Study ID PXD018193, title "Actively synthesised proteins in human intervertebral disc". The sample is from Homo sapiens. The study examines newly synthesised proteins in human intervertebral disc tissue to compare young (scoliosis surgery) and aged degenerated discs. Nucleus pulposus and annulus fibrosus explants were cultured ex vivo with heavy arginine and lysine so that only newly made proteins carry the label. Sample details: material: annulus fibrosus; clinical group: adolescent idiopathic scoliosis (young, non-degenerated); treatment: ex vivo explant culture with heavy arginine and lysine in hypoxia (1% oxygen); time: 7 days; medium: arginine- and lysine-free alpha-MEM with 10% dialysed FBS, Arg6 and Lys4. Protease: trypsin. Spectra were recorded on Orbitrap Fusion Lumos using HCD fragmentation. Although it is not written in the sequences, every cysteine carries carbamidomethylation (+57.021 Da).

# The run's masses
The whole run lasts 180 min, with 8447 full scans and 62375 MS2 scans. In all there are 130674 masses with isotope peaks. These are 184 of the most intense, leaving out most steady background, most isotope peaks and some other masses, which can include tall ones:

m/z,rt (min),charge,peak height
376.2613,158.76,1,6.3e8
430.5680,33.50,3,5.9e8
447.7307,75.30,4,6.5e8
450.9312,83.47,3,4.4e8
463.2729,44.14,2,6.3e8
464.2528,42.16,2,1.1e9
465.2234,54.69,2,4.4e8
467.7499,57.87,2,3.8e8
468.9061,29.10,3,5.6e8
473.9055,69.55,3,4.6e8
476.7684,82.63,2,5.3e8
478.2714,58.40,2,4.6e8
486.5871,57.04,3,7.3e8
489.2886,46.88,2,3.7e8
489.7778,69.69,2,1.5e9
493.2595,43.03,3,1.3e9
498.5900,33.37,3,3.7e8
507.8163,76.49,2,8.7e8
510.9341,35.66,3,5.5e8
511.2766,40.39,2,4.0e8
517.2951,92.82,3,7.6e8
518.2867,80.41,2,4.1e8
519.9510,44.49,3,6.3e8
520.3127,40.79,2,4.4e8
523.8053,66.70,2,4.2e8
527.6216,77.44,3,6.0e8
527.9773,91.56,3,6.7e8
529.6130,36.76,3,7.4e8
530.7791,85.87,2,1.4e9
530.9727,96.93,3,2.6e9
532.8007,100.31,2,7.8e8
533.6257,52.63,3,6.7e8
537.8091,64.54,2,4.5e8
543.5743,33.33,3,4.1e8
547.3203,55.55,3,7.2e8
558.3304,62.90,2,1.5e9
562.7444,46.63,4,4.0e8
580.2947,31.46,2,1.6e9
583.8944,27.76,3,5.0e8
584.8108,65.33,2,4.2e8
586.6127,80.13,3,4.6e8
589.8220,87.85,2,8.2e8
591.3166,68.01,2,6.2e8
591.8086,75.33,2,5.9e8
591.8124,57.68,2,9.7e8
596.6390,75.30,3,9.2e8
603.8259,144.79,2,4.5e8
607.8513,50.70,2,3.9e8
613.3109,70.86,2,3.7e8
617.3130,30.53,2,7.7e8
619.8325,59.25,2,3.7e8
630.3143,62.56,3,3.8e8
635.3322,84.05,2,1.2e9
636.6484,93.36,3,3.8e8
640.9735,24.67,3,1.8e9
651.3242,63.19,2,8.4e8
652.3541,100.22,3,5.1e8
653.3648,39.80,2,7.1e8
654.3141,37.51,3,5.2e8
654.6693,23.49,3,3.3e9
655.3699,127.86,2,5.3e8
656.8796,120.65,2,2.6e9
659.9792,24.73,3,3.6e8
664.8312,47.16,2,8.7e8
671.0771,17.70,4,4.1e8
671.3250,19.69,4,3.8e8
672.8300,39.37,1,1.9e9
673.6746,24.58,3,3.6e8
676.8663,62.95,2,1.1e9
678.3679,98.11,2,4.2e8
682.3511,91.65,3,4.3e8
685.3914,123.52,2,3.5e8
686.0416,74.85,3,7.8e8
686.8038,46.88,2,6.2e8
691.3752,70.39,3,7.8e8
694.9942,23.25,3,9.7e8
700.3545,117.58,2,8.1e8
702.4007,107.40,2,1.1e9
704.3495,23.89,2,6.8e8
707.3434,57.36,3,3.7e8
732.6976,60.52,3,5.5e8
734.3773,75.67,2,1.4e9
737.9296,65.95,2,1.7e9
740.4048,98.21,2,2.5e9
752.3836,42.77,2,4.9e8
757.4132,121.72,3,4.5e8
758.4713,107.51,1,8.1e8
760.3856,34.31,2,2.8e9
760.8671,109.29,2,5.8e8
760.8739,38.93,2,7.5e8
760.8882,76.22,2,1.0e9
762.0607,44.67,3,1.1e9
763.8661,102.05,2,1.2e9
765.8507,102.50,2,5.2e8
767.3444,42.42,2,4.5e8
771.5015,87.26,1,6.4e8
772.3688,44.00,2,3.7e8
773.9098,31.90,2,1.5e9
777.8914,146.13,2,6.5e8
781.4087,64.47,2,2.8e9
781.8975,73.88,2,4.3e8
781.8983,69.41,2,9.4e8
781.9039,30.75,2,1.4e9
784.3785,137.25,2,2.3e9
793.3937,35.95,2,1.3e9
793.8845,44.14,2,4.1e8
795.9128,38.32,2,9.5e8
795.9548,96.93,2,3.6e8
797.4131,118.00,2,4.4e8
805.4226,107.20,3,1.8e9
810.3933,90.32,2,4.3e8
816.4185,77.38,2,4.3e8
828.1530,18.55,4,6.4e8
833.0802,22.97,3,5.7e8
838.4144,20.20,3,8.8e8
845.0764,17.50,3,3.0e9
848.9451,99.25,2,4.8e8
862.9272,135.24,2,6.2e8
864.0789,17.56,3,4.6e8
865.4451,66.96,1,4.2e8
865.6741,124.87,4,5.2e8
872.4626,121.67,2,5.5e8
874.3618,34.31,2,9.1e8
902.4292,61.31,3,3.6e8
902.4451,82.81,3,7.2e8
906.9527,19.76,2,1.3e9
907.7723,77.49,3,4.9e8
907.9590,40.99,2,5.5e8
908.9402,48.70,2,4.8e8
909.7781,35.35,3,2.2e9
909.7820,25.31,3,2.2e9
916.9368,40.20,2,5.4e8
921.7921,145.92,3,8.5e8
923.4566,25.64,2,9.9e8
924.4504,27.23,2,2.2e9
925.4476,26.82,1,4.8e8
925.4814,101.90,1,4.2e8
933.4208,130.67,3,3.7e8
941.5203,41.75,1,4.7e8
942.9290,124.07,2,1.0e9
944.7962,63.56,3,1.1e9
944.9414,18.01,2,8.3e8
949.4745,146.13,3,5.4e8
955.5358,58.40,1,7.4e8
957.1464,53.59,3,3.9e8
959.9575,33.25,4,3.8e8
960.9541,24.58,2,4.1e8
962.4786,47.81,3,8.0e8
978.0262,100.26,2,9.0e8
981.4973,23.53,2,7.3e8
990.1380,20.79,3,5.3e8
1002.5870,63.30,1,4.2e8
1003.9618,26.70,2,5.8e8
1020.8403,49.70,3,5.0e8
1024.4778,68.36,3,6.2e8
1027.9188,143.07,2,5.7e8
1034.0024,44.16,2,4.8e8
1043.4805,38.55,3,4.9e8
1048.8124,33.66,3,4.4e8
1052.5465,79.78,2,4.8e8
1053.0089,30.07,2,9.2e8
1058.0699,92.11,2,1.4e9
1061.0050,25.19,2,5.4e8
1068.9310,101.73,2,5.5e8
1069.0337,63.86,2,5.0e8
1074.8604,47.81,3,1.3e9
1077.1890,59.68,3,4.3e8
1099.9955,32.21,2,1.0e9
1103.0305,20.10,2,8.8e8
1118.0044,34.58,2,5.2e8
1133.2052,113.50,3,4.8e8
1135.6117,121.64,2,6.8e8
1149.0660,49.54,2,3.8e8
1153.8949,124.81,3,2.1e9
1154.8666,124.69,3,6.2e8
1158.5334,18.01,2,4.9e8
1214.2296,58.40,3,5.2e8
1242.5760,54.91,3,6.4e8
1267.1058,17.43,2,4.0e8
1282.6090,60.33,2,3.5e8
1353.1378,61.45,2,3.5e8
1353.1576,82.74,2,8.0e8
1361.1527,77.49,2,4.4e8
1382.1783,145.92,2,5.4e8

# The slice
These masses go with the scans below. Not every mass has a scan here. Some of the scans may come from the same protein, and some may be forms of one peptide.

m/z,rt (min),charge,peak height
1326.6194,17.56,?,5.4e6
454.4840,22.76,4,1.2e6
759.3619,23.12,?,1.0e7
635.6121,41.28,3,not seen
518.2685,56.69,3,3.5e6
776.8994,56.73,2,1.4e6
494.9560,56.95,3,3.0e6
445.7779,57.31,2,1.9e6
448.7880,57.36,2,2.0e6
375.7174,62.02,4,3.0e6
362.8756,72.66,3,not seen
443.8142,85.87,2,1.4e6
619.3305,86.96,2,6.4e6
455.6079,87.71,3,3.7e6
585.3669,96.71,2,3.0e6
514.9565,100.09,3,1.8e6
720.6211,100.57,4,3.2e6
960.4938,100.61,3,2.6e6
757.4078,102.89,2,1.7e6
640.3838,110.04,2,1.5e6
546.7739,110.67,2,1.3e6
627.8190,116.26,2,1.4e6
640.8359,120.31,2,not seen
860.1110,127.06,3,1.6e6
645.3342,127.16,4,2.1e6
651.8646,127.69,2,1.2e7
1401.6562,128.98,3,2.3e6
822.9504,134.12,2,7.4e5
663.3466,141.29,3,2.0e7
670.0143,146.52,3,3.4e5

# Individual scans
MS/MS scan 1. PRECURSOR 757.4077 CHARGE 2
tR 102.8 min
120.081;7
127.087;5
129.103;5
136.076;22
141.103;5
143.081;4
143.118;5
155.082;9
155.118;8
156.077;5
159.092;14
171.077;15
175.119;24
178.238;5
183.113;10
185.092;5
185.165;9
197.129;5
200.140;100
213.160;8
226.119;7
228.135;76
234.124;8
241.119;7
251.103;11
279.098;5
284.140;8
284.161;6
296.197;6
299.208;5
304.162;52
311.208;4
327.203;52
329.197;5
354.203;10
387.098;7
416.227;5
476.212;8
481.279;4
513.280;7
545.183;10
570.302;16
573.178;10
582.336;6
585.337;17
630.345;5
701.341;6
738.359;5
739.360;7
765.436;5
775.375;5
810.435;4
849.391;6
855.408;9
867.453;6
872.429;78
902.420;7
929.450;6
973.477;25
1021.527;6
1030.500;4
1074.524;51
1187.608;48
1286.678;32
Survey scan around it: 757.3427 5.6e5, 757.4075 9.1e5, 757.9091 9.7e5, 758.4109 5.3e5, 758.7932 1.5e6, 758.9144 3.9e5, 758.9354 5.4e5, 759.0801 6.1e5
Candidate: NIVLTTPWIGDER
ID confidence: very strong
Protein: HHIP-like protein 2 (HHIPL2, Q6UWX4)
Identified fragments: immonium W = 159.092; y1 = 175.119; int IV-CO = 185.165; a2 = 200.140; int IV = 213.160; b2 = 228.135; int PW = 284.140; a3 = 299.208; y2 = 304.162; b3 = 327.203; y4 = 476.212; y6 = 775.375; y7-NH3 = 855.408; y7 = 872.429; y8 = 973.477; y9 = 1074.524; y10 = 1187.608; y11 = 1286.678

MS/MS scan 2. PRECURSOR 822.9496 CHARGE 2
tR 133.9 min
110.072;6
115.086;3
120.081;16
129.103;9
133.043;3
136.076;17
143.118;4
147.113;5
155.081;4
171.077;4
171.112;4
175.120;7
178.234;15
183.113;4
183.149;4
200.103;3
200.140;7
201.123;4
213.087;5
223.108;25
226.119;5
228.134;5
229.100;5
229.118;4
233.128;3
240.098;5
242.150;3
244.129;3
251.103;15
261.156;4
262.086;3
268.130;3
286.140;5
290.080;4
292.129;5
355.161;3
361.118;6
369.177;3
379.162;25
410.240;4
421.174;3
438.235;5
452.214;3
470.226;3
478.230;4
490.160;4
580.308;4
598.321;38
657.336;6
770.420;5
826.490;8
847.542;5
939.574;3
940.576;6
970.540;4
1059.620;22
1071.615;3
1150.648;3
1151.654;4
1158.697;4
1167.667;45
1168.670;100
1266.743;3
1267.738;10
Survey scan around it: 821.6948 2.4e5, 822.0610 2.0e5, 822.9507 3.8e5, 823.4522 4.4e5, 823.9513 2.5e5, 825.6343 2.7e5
Candidate: SYQVPMLAQLSVFR(+6.02)
ID confidence: weak
Protein: Glia-derived nexin (SERPINE2, P07093), if the peptide is right
Identified fragments: immonium F = 120.081; immonium Y = 136.076; a2 = 223.108; b2 = 251.103; b3 = 379.162; b4 = 478.230; y7 = 826.490; y8 = 939.574; y10-NH3 = 1150.648; y10-NH3 iso1 = 1151.654; y10 = 1167.667; y11 = 1266.743

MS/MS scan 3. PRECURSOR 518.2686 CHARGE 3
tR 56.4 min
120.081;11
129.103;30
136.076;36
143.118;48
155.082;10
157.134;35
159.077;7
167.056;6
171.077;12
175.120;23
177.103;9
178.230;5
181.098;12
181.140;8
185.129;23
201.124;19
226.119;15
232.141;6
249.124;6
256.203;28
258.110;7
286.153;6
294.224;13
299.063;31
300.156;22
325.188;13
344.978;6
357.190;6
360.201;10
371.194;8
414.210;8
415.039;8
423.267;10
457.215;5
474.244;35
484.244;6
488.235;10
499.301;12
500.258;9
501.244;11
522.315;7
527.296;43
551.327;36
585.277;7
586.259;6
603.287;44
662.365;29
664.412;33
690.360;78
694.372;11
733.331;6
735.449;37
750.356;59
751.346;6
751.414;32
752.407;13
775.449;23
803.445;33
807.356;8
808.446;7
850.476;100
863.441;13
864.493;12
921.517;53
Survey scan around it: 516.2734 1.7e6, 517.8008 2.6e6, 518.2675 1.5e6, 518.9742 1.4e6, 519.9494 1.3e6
Candidate: RAEGLYLFENGQR
ID confidence: very strong
Protein: C-type lectin domain family 11 member A (CLEC11A, Q9Y240)
Identified fragments: immonium F = 120.081; immonium Y = 136.076; y1 = 175.120; int AEG = 258.110; y2-NH3 = 286.153; int EGL = 300.156; b3 = 357.190; y3 = 360.201; int AEGL = 371.194; b4 = 414.210; y4-NH3 = 457.215; y4 = 474.244; a5 = 499.301; b5 = 527.296; y5-H2O = 585.277; y5-NH3 = 586.259; y5 = 603.287; a6 = 662.365; b6 = 690.360; y6-NH3 = 733.331; y6 = 750.356; a7 = 775.449; b7 = 803.445; y7 = 863.441

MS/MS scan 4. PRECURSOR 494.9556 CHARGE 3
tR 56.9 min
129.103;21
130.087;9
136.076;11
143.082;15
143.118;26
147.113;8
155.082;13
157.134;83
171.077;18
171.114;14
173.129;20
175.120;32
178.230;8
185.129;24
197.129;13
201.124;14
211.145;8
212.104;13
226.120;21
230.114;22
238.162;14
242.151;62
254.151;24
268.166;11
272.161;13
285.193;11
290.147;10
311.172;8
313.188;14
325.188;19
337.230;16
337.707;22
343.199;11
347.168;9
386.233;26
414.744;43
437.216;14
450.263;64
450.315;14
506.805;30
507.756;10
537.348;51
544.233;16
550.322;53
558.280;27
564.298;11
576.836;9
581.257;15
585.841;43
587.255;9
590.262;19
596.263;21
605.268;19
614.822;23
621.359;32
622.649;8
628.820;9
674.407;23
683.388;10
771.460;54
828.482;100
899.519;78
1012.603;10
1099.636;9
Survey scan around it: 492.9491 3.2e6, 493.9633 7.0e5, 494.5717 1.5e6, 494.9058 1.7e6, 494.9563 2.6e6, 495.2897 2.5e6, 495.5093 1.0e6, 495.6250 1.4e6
Candidate: AGLAASLAGPHSIVGR(+6.02)
ID confidence: very strong
Protein: Extracellular superoxide dismutase [Cu-Zn] (SOD3, P08294)
Identified fragments: int AA = 143.082; int GL-CO = 143.118; int GP = 155.082; int LA-CO = 157.134; int GL = 171.114; int SL-CO = 173.129; int LA = 185.129; int SL = 201.124; int AAS-H2O = 212.104; int AGP = 226.120; int AAS = 230.114; y2 = 238.162; b3 = 242.151; int ASL-H2O = 254.151; int ASL = 272.161; a4 = 285.193; b4 = 313.188; y3 = 337.230; y6(2+) = 337.707; int LAAS = 343.199; y7(2+) = 386.233; y8(2+) = 414.744; y9(2+) = 450.263; y4 = 450.315; y10(2+) = 506.805; y5 = 537.348; y11(2+) = 550.322; y12-H2O(2+) = 576.836; y12(2+) = 585.841; y13(2+) = 621.359; y6 = 674.407; y7 = 771.460; y8 = 828.482; y9 = 899.519; y10 = 1012.603; y11 = 1099.636

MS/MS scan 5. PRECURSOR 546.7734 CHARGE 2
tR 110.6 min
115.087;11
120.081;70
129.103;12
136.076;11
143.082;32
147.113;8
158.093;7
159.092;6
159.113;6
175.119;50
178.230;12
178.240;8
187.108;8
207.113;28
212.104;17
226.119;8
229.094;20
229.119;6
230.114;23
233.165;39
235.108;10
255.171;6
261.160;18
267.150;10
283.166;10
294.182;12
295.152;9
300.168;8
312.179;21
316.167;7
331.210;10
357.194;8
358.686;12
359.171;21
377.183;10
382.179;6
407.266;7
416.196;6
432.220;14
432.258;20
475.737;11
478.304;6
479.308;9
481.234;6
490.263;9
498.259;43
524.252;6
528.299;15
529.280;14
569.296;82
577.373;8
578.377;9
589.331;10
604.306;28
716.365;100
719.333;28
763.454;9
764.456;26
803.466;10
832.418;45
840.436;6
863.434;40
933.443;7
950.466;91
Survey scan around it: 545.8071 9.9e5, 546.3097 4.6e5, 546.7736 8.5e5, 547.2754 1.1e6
Candidate: (+43.01)-VSFFAWHR
ID confidence: strong
Protein: C-type lectin domain family 11 member A (CLEC11A, Q9Y240)
Identified fragments: a1 = 115.087; immonium F = 120.081; b1 = 143.082; y1-NH3 = 158.093; immonium W = 159.092; y1 = 175.119; int SF-CO = 207.113; b2-H2O = 212.104; b2 = 230.114; int SF = 235.108; y2-NH3 = 295.152; y2 = 312.179; y5(2+) = 358.686; b3-H2O = 359.171; b3 = 377.183; int SFF = 382.179; y6(2+) = 432.220; y7(2+) = 475.737; y3-NH3 = 481.234; y3 = 498.259; b4 = 524.252; y4 = 569.296; y5 = 716.365; y6 = 863.434; y7-NH3 = 933.443; y7 = 950.466

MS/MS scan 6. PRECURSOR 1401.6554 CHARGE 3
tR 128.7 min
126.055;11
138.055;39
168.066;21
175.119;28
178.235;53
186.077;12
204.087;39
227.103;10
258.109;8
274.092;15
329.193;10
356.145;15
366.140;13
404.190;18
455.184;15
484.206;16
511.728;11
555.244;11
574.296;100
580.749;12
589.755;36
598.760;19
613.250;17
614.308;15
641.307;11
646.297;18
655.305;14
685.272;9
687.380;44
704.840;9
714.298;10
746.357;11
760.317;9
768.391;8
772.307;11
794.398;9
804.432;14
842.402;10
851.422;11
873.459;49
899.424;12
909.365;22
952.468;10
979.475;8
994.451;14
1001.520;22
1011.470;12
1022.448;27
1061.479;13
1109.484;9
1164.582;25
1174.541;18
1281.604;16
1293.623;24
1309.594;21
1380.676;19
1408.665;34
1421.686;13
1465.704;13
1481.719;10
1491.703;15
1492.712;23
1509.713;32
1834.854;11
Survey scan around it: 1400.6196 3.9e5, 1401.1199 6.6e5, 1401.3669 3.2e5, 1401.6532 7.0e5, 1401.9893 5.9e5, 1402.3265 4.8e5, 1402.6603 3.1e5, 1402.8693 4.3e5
Candidate: SEGNPVAFCIFEYVYFARPDSMFEDQM(+15.99)VYTVRYR
ID confidence: very weak
Identified fragments: y1 = 175.119; b7 = 655.305

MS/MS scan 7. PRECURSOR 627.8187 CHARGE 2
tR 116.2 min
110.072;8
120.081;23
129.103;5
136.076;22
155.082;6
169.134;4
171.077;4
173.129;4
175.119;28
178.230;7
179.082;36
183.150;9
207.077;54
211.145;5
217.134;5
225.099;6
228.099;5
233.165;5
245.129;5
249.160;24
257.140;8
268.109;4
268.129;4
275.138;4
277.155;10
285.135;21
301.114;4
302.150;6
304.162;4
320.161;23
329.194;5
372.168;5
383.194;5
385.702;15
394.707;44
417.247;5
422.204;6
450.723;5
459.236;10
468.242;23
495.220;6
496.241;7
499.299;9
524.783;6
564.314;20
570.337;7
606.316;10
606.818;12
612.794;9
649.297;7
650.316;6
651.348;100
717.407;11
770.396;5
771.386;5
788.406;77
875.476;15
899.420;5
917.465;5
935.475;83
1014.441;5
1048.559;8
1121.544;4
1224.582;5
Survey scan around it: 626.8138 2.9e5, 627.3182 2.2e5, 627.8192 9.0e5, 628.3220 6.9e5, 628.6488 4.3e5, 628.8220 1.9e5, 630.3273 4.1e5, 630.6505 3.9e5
Candidate: (+43.01)-YIFHSFIER
ID confidence: strong
Protein: Inter-alpha-trypsin inhibitor heavy chain H4 (ITIH4, Q3T052, Bos taurus), a common contaminant
Identified fragments: immonium H = 110.072; immonium F = 120.081; immonium Y = 136.076; y1 = 175.119; a1 = 179.082; b1 = 207.077; int HS = 225.099; int FH-CO = 257.140; int FH = 285.135; b2-H2O = 302.150; y2 = 304.162; b2 = 320.161; int FHS = 372.168; y6-H2O(2+) = 385.702; y6(2+) = 394.707; y3 = 417.247; y7-H2O(2+) = 459.236; y7(2+) = 468.242; y8(2+) = 524.783; y4 = 564.314; y5 = 651.348; y6-H2O = 770.396; y6-NH3 = 771.386; y6 = 788.406; y7-H2O = 917.465; y7 = 935.475; y8 = 1048.559

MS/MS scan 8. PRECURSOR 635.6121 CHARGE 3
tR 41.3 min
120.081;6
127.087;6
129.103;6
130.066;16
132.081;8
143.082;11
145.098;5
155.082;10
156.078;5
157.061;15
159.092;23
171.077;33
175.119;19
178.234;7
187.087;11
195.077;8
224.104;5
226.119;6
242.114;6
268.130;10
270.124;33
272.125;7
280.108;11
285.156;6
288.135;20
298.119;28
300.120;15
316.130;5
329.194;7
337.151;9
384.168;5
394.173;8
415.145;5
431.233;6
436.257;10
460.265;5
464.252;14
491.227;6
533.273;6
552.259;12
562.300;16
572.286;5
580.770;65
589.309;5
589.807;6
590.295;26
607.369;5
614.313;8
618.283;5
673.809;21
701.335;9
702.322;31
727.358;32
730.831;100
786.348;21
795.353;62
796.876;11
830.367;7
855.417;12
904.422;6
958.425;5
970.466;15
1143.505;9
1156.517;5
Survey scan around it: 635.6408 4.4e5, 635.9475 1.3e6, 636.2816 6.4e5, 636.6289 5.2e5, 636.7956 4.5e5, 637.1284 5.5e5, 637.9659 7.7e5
Candidate: EWEGGWGGAQEEERER
ID confidence: very strong
Protein: C-type lectin domain family 11 member A (CLEC11A, Q9Y240)
Identified fragments: immonium W = 159.092; y1 = 175.119; a2 = 288.135; b2-H2O = 298.119; b2 = 316.130; y3 = 460.265; y9(2+) = 552.259; y10(2+) = 580.770; y4 = 589.309; y11(2+) = 673.809; y12(2+) = 702.322; y13(2+) = 730.831; y14-H2O(2+) = 786.348; y14(2+) = 795.353; y6-NH3 = 830.367; y7-NH3 = 958.425; y10-NH3 = 1143.505

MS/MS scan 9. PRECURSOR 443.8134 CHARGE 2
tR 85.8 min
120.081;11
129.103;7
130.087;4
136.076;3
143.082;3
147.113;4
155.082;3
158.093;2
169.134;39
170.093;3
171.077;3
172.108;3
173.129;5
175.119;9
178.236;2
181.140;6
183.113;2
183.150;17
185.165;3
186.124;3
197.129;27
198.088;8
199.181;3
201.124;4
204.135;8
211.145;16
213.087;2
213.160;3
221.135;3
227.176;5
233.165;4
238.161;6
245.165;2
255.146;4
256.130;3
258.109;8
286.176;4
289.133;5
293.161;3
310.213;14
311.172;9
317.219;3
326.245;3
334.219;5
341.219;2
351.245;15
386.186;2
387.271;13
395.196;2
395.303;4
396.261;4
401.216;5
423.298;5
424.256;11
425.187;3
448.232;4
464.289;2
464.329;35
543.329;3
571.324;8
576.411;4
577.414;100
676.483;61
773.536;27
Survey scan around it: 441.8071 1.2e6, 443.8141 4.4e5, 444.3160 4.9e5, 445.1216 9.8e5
Candidate: LPVLLLGR(+6.02)
ID confidence: very strong
Protein: Serine protease HTRA1 (HTRA1, Q92743)
Identified fragments: int PV-CO = 169.134; y1 = 181.140; a2 = 183.150; int VL-CO = 185.165; int PV = 197.129; int LL-CO = 199.181; b2 = 211.145; int VL = 213.160; y2-NH3 = 221.135; int LL = 227.176; y2 = 238.161; b3 = 310.213; int VLL = 326.245; y3-NH3 = 334.219; y3 = 351.245; y7(2+) = 387.271; a4 = 395.303; b4 = 423.298; y4 = 464.329; y5 = 577.414; y6 = 676.483; y7 = 773.536

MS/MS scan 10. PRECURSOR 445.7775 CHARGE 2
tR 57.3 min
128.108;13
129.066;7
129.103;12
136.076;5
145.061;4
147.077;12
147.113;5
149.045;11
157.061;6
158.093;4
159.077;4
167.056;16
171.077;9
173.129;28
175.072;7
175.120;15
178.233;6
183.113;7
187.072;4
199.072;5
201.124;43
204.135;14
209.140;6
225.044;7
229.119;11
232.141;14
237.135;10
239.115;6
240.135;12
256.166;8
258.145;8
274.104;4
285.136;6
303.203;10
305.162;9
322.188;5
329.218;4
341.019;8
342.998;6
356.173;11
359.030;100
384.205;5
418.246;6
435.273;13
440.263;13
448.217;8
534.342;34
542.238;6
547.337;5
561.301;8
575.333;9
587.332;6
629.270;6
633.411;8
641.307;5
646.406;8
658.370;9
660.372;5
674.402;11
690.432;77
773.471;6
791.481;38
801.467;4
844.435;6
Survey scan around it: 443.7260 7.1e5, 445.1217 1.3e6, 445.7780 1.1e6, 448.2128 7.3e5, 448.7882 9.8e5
Candidate: VTGVVLFR
ID confidence: very strong
Protein: Extracellular superoxide dismutase [Cu-Zn] (SOD3, P08294)
Identified fragments: y1-NH3 = 158.093; int TG = 159.077; a2 = 173.129; y1 = 175.120; b2-H2O = 183.113; b2 = 201.124; b3-H2O = 240.135; int GVV = 256.166; b3 = 258.145; y2-NH3 = 305.162; y2 = 322.188; y3-NH3 = 418.246; y3 = 435.273; y4 = 534.342; y5 = 633.411; y6 = 690.432; y7-H2O = 773.471; y7 = 791.481

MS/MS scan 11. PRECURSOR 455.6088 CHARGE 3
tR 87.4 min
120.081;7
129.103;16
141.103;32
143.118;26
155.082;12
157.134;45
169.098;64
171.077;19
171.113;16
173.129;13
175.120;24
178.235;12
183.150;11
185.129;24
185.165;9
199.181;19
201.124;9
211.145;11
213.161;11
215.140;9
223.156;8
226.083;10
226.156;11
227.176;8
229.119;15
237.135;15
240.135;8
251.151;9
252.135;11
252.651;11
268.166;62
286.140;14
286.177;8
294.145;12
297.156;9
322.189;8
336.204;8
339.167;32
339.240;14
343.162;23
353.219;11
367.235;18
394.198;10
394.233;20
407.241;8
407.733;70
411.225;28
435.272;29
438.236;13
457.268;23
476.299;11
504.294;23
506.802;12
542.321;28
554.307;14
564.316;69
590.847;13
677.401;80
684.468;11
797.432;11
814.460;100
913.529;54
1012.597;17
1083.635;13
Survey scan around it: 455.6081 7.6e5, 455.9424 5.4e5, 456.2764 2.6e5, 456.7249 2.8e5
Candidate: IAPAVVHIELFR
ID confidence: very strong
Protein: Serine protease HTRA1 (HTRA1, Q92743)
Identified fragments: immonium F = 120.081; int AP-CO = 141.103; int AV-CO = 143.118; a2 = 157.134; int AP = 169.098; int AV = 171.113; y1 = 175.120; b2 = 185.129; int HI-CO = 223.156; int VH = 237.135; int APA = 240.135; int HI = 251.151; int PAV = 268.166; y2 = 322.189; int VVH = 336.204; b4 = 353.219; int PAVV = 367.235; y10(3+) = 394.233; int AVVH = 407.241; y6(2+) = 407.733; y3 = 435.272; y7(2+) = 457.268; int PAVVH = 504.294; y8(2+) = 506.802; y9(2+) = 542.321; y4 = 564.316; y10(2+) = 590.847; y5 = 677.401; y6-NH3 = 797.432; y6 = 814.460; y7 = 913.529; y8 = 1012.597; y9 = 1083.635

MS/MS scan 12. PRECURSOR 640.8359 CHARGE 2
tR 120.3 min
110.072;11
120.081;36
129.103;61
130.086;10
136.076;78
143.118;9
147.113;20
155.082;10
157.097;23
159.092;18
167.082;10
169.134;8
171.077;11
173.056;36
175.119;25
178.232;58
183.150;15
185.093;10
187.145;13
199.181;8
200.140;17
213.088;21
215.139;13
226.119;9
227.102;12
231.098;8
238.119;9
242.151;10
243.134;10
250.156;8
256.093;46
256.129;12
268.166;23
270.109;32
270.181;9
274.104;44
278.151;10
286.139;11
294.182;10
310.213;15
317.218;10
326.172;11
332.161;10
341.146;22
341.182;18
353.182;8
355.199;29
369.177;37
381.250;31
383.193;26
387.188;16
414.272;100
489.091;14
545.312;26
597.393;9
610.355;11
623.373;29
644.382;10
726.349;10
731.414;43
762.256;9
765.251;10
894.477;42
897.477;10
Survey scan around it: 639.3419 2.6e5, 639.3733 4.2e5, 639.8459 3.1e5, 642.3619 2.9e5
Candidate: (+43.01)-ETLYSVMPGLK
ID confidence: strong
Protein: Inter-alpha-trypsin inhibitor heavy chain H4 (ITIH4, Q3T052, Bos taurus), a common contaminant
Identified fragments: y1-H2O = 129.103; y1-NH3 = 130.086; immonium Y = 136.076; y1 = 147.113; b1 = 173.056; b2-H2O = 256.093; int PGL = 268.166; b2 = 274.104; y3 = 317.218; b3-H2O = 369.177; b3 = 387.188; y4 = 414.272; y5 = 545.312; y6 = 644.382; y7 = 731.414; y8 = 894.477

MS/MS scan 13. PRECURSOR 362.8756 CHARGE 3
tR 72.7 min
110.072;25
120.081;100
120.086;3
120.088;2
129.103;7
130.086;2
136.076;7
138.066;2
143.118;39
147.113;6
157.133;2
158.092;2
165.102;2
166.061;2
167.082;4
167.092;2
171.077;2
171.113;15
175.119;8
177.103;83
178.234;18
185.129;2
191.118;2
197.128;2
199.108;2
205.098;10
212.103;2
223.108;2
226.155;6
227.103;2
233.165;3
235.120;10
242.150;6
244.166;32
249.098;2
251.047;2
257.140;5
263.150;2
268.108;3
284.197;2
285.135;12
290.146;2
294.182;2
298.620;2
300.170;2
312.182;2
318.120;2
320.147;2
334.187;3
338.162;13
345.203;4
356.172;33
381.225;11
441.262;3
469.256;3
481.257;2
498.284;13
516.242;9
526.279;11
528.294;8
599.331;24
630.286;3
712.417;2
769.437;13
Candidate: GFLGLAFHPK
ID confidence: very strong
Protein: HHIP-like protein 2 (HHIPL2, Q6UWX4)
Identified fragments: immonium H = 110.072; immonium F = 120.081; y1-H2O = 129.103; y1-NH3 = 130.086; int LG-CO = 143.118; y1 = 147.113; int LA-CO = 157.133; int LG = 171.113; a2 = 177.103; int LA = 185.129; y3(2+) = 191.118; b2 = 205.098; y2-H2O = 226.155; int HP = 235.120; int GLA = 242.150; y2 = 244.166; int FH-CO = 257.140; int LGL = 284.197; int FH = 285.135; y5(2+) = 300.170; int AFH = 356.172; y3 = 381.225; int LAFH = 469.256; y4 = 528.294; y5 = 599.331; y6 = 712.417; y7 = 769.437

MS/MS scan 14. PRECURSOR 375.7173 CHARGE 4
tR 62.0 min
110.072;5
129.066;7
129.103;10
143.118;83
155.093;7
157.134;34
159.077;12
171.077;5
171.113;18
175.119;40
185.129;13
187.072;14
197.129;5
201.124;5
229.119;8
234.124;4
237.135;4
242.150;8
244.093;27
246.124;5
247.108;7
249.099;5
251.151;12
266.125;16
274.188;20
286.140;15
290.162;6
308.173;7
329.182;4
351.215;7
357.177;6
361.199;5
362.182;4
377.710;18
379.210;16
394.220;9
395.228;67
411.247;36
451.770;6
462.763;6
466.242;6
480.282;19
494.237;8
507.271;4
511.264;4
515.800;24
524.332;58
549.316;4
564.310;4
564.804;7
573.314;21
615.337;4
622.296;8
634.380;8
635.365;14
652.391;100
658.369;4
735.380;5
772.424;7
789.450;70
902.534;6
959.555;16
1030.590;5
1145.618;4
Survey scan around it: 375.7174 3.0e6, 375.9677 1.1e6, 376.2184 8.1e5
Candidate: LAGLDAGLHQLHVR
ID confidence: very strong
Protein: C-type lectin domain family 11 member A (CLEC11A, Q9Y240)
Identified fragments: immonium H = 110.072; int AG = 129.066; int GL-CO = 143.118; a2 = 157.134; int DA-CO = 159.077; int GL = 171.113; y1 = 175.119; b2 = 185.129; int DA = 187.072; int LD-CO = 201.124; int LD = 229.119; int HV = 237.135; b3 = 242.150; int DAG = 244.093; int LH = 251.151; int HQ = 266.125; y2 = 274.188; int GLD = 286.140; int GLH = 308.173; int AGLD = 357.177; int LHQ = 379.210; y3-NH3 = 394.220; y6(2+) = 395.228; y3 = 411.247; y7(2+) = 451.770; y8(2+) = 480.282; y9(2+) = 515.800; y4 = 524.332; y10-H2O(2+) = 564.310; y10-NH3(2+) = 564.804; y10(2+) = 573.314; y5-NH3 = 635.365; y5 = 652.391; y12(2+) = 658.369; y6-NH3 = 772.424; y6 = 789.450; y7 = 902.534; y8 = 959.555; y9 = 1030.590; y10 = 1145.618

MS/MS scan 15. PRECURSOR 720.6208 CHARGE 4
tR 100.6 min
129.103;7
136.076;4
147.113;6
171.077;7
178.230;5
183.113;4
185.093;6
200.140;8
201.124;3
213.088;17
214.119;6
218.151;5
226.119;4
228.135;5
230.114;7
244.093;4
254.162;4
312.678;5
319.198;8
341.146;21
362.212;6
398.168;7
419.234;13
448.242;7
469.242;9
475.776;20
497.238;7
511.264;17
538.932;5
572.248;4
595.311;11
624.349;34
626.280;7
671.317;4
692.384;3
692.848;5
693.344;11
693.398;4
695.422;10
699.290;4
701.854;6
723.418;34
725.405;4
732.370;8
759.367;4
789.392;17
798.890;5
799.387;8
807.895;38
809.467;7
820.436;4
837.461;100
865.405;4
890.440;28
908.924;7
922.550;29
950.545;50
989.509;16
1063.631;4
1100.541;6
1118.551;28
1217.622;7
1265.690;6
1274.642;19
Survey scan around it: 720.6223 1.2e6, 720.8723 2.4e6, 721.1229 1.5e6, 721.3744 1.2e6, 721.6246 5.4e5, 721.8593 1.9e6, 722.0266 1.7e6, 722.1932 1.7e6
Candidate: RPQELVNLLSDPDQGVEVTGHFETAK
ID confidence: very strong
Protein: Inter-alpha-trypsin inhibitor heavy chain H4 (ITIH4, Q3T052, Bos taurus), a common contaminant
Identified fragments: y1-H2O = 129.103; y1 = 147.113; int DP-CO = 185.093; y2-H2O = 200.140; y2-NH3 = 201.124; int DP = 213.088; int VN = 214.119; y2 = 218.151; int PQ = 226.119; int NL = 228.135; int DQ = 244.093; b2 = 254.162; b5(2+) = 312.678; y3 = 319.198; int PDQ = 341.146; b6(2+) = 362.212; int PDQG = 398.168; b7(2+) = 419.234; y4 = 448.242; b8(2+) = 475.776; int PDQGV = 497.238; b4 = 511.264; y15(3+) = 538.932; y5 = 595.311; b5 = 624.349; int PDQGVE = 626.280; y13-H2O(2+) = 692.848; y13-NH3(2+) = 693.344; a6 = 695.422; y13(2+) = 701.854; b6 = 723.418; y6 = 732.370; y14(2+) = 759.367; y7 = 789.392; y15-H2O(2+) = 798.890; y15-NH3(2+) = 799.387; y15(2+) = 807.895; a7 = 809.467; b7-NH3 = 820.436; b7 = 837.461; y16(2+) = 865.405; y8 = 890.440; y17(2+) = 908.924; a8 = 922.550; b8 = 950.545; y9 = 989.509; b9 = 1063.631; y10-H2O = 1100.541; y10 = 1118.551; y11 = 1217.622; b11 = 1265.690; y12 = 1274.642

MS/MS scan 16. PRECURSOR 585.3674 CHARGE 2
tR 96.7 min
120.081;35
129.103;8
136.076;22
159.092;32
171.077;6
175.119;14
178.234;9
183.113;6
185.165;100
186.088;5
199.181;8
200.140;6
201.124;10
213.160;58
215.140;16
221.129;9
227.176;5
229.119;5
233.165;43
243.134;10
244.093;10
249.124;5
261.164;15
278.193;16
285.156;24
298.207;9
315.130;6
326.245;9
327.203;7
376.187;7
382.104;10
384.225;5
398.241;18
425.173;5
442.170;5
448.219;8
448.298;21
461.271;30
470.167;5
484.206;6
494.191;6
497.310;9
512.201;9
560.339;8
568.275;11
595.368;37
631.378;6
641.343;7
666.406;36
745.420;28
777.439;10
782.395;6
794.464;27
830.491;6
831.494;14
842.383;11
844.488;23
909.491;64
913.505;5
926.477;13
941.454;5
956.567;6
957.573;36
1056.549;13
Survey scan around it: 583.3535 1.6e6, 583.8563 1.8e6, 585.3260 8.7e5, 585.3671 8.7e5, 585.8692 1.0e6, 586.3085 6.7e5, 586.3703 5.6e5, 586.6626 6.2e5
Candidate: LVLVNAVYFK(+4.03)
ID confidence: very strong
Protein: Glia-derived nexin (SERPINE2, P07093) (or a close relative)
Identified fragments: immonium F = 120.081; immonium Y = 136.076; a2 = 185.165; b2 = 213.160; int VNA = 285.156; y2 = 298.207; b3 = 326.245; int LVN = 327.203; int VNAV = 384.225; int LVNA = 398.241; int NAVY = 448.219; y3 = 461.271; y4 = 560.339; y5 = 631.378; y6 = 745.420; y7 = 844.488; y8 = 957.573

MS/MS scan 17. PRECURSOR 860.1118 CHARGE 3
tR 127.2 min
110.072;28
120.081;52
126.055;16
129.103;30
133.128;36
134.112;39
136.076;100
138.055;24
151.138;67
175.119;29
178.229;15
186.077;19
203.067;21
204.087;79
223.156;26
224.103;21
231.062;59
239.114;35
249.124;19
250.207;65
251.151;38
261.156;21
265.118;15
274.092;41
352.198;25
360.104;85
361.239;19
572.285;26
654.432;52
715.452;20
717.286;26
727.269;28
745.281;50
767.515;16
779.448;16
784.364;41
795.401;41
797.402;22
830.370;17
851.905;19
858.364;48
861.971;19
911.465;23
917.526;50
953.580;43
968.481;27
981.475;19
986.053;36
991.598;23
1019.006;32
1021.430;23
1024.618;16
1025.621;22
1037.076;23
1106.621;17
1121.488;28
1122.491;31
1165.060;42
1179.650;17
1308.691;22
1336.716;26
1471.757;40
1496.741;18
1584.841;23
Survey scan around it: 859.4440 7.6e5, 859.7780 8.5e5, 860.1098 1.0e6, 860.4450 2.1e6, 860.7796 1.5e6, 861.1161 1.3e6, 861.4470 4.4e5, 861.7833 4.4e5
Candidate: DDEFTHLYTLIVR(+6.02)PDNTYEVK(+4.03)
ID confidence: very strong
Protein: Calreticulin (CALR, P27797)
Identified fragments: immonium H = 110.072; immonium F = 120.081; y1-H2O = 133.128; y1-NH3 = 134.112; immonium Y = 136.076; y1 = 151.138; a2 = 203.067; int HL-CO = 223.156; b2 = 231.062; int TH = 239.114; int FT = 249.124; y2 = 250.207; int HL = 251.151; int YT = 265.118; int THL = 352.198; b3 = 360.104; y3-H2O = 361.239; a6 = 717.286; b6-H2O = 727.269; b6 = 745.281; y13(2+) = 779.448; a7 = 830.370; b7 = 858.364; b15(2+) = 911.465; y15(2+) = 917.526; b16(2+) = 968.481; y16(2+) = 986.053; b17(2+) = 1019.006; b8 = 1021.430; b19(2+) = 1165.060

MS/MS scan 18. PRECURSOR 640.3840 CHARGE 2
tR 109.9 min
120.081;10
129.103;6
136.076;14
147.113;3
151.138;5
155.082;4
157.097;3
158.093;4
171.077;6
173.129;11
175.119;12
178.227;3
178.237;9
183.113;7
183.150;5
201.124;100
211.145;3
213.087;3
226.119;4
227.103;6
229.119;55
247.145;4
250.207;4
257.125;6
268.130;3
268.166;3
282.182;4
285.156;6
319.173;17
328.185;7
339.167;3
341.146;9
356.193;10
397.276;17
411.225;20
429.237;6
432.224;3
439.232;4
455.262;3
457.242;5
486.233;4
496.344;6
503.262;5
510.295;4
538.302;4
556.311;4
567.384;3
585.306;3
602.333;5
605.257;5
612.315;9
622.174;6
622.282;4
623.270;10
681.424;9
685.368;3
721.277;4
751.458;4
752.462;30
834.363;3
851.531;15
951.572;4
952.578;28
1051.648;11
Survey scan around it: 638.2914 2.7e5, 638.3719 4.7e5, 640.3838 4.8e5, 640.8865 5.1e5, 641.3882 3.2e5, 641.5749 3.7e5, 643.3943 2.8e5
Candidate: DIVTVANAVFVK(+4.03)
ID confidence: very strong
Protein: Glia-derived nexin (SERPINE2, P07093)
Identified fragments: immonium F = 120.081; y1 = 151.138; a2 = 201.124; b2 = 229.119; int VF = 247.145; y2 = 250.207; int ANA = 257.125; int VAN = 285.156; b3 = 328.185; int VANA = 356.193; y3 = 397.276; b4-H2O = 411.225; b4 = 429.237; int NAVF = 432.224; y4 = 496.344; b5-H2O = 510.295; y5 = 567.384; y6 = 681.424; y7 = 752.462; y8 = 851.531; y9 = 952.578; y10 = 1051.648

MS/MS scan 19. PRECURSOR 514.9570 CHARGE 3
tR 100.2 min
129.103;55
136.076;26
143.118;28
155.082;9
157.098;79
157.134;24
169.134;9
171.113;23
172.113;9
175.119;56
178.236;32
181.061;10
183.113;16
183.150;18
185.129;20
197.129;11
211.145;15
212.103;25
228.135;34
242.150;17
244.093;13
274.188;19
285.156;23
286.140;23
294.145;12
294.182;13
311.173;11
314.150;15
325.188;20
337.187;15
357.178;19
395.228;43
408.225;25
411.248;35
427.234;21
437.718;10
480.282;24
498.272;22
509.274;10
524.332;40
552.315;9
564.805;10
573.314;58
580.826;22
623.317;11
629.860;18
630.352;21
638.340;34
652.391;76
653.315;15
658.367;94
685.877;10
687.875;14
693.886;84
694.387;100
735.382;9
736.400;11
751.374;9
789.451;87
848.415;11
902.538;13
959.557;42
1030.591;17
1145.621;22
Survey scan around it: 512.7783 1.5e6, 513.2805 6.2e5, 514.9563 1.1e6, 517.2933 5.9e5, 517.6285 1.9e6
Relative to scan 14, the neutral mass is about 43.01 Da heavier. Shared peaks include scan 14's y6(2+), y7, y8, y8(2+), y9, y10, y10(2+) and y12(2+). Shifted by that mass: scan 14's b2 to 228.135, b3 to 285.156.
Candidate: (+43.01)-LAGLDAGLHQLHVR
ID confidence: strong
Protein: C-type lectin domain family 11 member A (CLEC11A, Q9Y240)
Identified fragments: a1 = 129.103; int GL-CO = 143.118; b1 = 157.098; int GL = 171.113; y1 = 175.119; b2 = 228.135; int QL = 242.150; int DAG = 244.093; y2 = 274.188; b3 = 285.156; int GLD = 286.140; int AGLD = 357.178; y6(2+) = 395.228; y3 = 411.248; y8(2+) = 480.282; y4 = 524.332; y10-NH3(2+) = 564.805; y10(2+) = 573.314; b7-H2O = 623.317; y11(2+) = 629.860; y5 = 652.391; y12(2+) = 658.367; y13(2+) = 693.886; y13(2+) iso1 = 694.387; b8-H2O = 736.400; y6 = 789.451; y7 = 902.538; y8 = 959.557; y9 = 1030.591; y10 = 1145.621

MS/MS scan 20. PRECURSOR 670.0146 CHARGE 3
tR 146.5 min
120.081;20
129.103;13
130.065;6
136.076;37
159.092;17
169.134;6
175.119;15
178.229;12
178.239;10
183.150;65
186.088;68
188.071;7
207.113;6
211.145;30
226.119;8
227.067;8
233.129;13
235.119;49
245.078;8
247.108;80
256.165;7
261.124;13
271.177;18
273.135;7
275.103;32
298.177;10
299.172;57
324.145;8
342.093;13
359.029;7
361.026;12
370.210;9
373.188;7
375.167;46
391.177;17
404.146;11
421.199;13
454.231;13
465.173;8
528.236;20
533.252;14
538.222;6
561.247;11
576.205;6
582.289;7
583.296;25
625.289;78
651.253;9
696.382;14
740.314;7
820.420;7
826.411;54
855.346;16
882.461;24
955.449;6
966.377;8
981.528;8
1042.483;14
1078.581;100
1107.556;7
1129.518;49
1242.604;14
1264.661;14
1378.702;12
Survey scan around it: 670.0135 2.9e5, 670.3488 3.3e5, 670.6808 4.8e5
Candidate: (+43.01)-AALAPYNWPVWLGVHDR
ID confidence: strong
Protein: C-type lectin domain family 11 member A (CLEC11A, Q9Y240)
Identified fragments: immonium Y = 136.076; immonium W = 159.092; y1 = 175.119; b2 = 186.088; int ALA = 256.165; a3 = 271.177; b3 = 299.172; b4 = 370.210; int PYN = 375.167; int PYNW = 561.247; y5 = 583.296; y6 = 696.382; y7 = 882.461; y8 = 981.528; y9 = 1078.581; y10 = 1264.661; y11 = 1378.702

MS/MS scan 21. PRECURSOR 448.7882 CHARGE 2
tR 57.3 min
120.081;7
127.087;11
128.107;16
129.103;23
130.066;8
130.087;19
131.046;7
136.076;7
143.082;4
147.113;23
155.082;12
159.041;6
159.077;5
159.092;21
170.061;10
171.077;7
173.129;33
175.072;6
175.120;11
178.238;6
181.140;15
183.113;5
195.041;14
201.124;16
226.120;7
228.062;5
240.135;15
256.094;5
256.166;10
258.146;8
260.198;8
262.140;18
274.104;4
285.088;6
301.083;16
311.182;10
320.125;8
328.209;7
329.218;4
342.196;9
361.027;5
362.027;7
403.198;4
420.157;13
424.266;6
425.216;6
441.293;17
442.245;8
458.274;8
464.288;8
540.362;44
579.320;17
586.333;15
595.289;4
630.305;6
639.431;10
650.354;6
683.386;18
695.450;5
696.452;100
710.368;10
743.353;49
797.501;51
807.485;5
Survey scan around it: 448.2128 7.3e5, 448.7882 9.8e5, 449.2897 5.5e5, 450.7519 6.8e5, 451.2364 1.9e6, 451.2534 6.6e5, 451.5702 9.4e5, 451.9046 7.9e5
Relative to scan 10, the neutral mass is about 6.02 Da heavier. The peaks in common include that scan's b2 and b3. Shifted by that mass: that scan's y1 to 181.140, y2 to 328.209, y3 to 441.293, y4 to 540.362, y5 to 639.431.
Candidate: VTGVVLFR(+6.02)
ID confidence: very strong
Protein: Extracellular superoxide dismutase [Cu-Zn] (SOD3, P08294)
Identified fragments: immonium F = 120.081; int TG = 159.077; a2 = 173.129; y1 = 181.140; b2-H2O = 183.113; b2 = 201.124; b3-H2O = 240.135; int GVV = 256.166; b3 = 258.146; y2-NH3 = 311.182; y2 = 328.209; y3-NH3 = 424.266; y3 = 441.293; y4 = 540.362; y5 = 639.431; y6 = 696.452; y7 = 797.501

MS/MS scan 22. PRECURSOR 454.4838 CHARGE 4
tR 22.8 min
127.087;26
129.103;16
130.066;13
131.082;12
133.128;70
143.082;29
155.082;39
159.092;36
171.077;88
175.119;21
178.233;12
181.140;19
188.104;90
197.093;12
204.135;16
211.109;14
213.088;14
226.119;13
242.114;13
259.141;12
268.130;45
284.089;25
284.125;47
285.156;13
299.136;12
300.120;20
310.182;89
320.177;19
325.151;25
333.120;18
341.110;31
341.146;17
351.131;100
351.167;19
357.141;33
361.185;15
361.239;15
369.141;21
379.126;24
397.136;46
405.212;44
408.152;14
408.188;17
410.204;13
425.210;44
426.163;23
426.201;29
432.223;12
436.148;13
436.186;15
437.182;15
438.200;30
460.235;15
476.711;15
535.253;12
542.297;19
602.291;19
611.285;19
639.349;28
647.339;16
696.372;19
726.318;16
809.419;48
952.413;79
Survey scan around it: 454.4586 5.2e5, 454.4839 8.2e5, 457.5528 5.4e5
Candidate: IK(+4.03)DPDASK(+4.03)PEDWDER(+6.02)
ID confidence: very strong
Protein: Calreticulin (CALR, P27797)
Identified fragments: immonium W = 159.092; y1 = 181.140; y2 = 310.182; b3 = 361.239; y3-NH3 = 408.188; y3 = 425.210; y7(2+) = 476.711; y4 = 611.285; y5 = 726.318; y7 = 952.413

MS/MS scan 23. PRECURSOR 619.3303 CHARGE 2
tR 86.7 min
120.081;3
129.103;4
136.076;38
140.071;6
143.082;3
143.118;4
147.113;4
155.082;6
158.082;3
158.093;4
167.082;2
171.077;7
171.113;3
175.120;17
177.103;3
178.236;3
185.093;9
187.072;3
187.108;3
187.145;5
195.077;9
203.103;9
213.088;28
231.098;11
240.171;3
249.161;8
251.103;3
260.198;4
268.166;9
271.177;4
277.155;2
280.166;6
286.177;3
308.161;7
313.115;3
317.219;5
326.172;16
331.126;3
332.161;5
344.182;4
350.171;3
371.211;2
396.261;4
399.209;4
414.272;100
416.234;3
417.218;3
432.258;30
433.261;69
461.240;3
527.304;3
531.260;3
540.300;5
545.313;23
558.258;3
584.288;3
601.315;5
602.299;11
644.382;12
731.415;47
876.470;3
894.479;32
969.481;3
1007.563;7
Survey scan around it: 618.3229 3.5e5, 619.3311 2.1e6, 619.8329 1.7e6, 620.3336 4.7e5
Against scan 12, this peptide measures about 43.01 Da lighter. Recurring here: that scan's y1, y3, y4, y5, y6, y7 and y8. Moved by the same mass: scan 12's b2 to 231.098, b3 to 344.182.
Candidate: ETLYSVMPGLK
ID confidence: very strong
Protein: Inter-alpha-trypsin inhibitor heavy chain H4 (ITIH4, Q3T052, Bos taurus), a common contaminant
Identified fragments: y1-H2O = 129.103; immonium Y = 136.076; int GL-CO = 143.118; y1 = 147.113; int PG = 155.082; int GL = 171.113; int SV = 187.108; a2 = 203.103; b2-H2O = 213.088; b2 = 231.098; int LY-CO = 249.161; int YS = 251.103; y2 = 260.198; int PGL = 268.166; int LY = 277.155; y3 = 317.219; b3-H2O = 326.172; int YSV-H2O = 332.161; b3 = 344.182; int YSV = 350.171; y4-H2O = 396.261; int MPGL = 399.209; y4 = 414.272; y5 = 545.313; y6 = 644.382; y7 = 731.415; y8-H2O = 876.470; y8 = 894.479; y9 = 1007.563

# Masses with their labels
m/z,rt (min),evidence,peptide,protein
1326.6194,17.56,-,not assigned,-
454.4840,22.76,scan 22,IK(+4.03)DPDASK(+4.03)PEDWDER(+6.02),CALR
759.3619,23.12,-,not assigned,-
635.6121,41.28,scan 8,EWEGGWGGAQEEERER,CLEC11A
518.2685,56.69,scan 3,RAEGLYLFENGQR,CLEC11A
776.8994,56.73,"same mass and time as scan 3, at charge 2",RAEGLYLFENGQR,CLEC11A
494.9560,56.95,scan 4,AGLAASLAGPHSIVGR(+6.02),SOD3
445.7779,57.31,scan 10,VTGVVLFR,SOD3
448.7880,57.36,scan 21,VTGVVLFR(+6.02),SOD3
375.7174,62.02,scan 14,LAGLDAGLHQLHVR,CLEC11A
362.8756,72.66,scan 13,GFLGLAFHPK,HHIPL2
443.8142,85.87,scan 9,LPVLLLGR(+6.02),HTRA1
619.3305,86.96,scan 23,ETLYSVMPGLK,"ITIH4 of Bos taurus, a contaminant"
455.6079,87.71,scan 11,IAPAVVHIELFR,HTRA1
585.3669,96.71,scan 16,LVLVNAVYFK(+4.03),SERPINE2 (or a close relative)
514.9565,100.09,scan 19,(+43.01)-LAGLDAGLHQLHVR,CLEC11A
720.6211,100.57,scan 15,RPQELVNLLSDPDQGVEVTGHFETAK,"ITIH4 of Bos taurus, a contaminant"
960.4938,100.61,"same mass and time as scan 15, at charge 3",RPQELVNLLSDPDQGVEVTGHFETAK,"ITIH4 of Bos taurus, a contaminant"
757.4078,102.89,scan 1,NIVLTTPWIGDER,HHIPL2
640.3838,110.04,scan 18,DIVTVANAVFVK(+4.03),SERPINE2
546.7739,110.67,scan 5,(+43.01)-VSFFAWHR,CLEC11A
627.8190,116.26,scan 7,(+43.01)-YIFHSFIER,"ITIH4 of Bos taurus, a contaminant"
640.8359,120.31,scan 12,(+43.01)-ETLYSVMPGLK,"ITIH4 of Bos taurus, a contaminant"
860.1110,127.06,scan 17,DDEFTHLYTLIVR(+6.02)PDNTYEVK(+4.03),CALR
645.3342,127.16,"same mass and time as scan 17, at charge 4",DDEFTHLYTLIVR(+6.02)PDNTYEVK(+4.03),CALR
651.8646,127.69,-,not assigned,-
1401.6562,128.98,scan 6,SEGNPVAFCIFEYVYFARPDSMFEDQM(+15.99)VYTVRYR (only a guess),-
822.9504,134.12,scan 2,SYQVPMLAQLSVFR(+6.02) (only a guess),"SERPINE2, if the peptide is right"
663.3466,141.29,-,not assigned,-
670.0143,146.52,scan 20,(+43.01)-AALAPYNWPVWLGVHDR,CLEC11A

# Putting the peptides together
- Scans 1 and 13: 2 peptides of HHIP-like protein 2 (HHIPL2, Q6UWX4). These scans cover residues 260-282 of its 724 residues.
- Scans 3, 5, 8, 14, 19 and 20: 5 peptides of C-type lectin domain family 11 member A (CLEC11A, Q9Y240). These scans cover residues 28-43, 115-128 and 229-266 of its 323 residues.
- Scans 4, 10 and 21: 2 peptides of Extracellular superoxide dismutase [Cu-Zn] (SOD3, P08294). These scans cover residues 78-85 and 161-176 of its 240 residues.
- Scans 7, 12, 15 and 23: 3 peptides of Inter-alpha-trypsin inhibitor heavy chain H4 (ITIH4, Q3T052, Bos taurus), a common contaminant. These scans cover residues 539-547, 738-763 and 802-812 of its 916 residues.
- Scans 9 and 11: 2 peptides of Serine protease HTRA1 (HTRA1, Q92743). These scans cover residues 179-190 and 262-269 of its 480 residues.
- Scans 16 and 18: 2 peptides of Glia-derived nexin (SERPINE2, P07093). These scans cover residues 106-117 and 181-190 of its 398 residues. 1 of the peptides could also come from a close relative. Scan 2 may belong here too.
- Scans 17 and 22: 2 peptides of Calreticulin (CALR, P27797). These scans cover residues 165-185 and 208-222 of its 417 residues.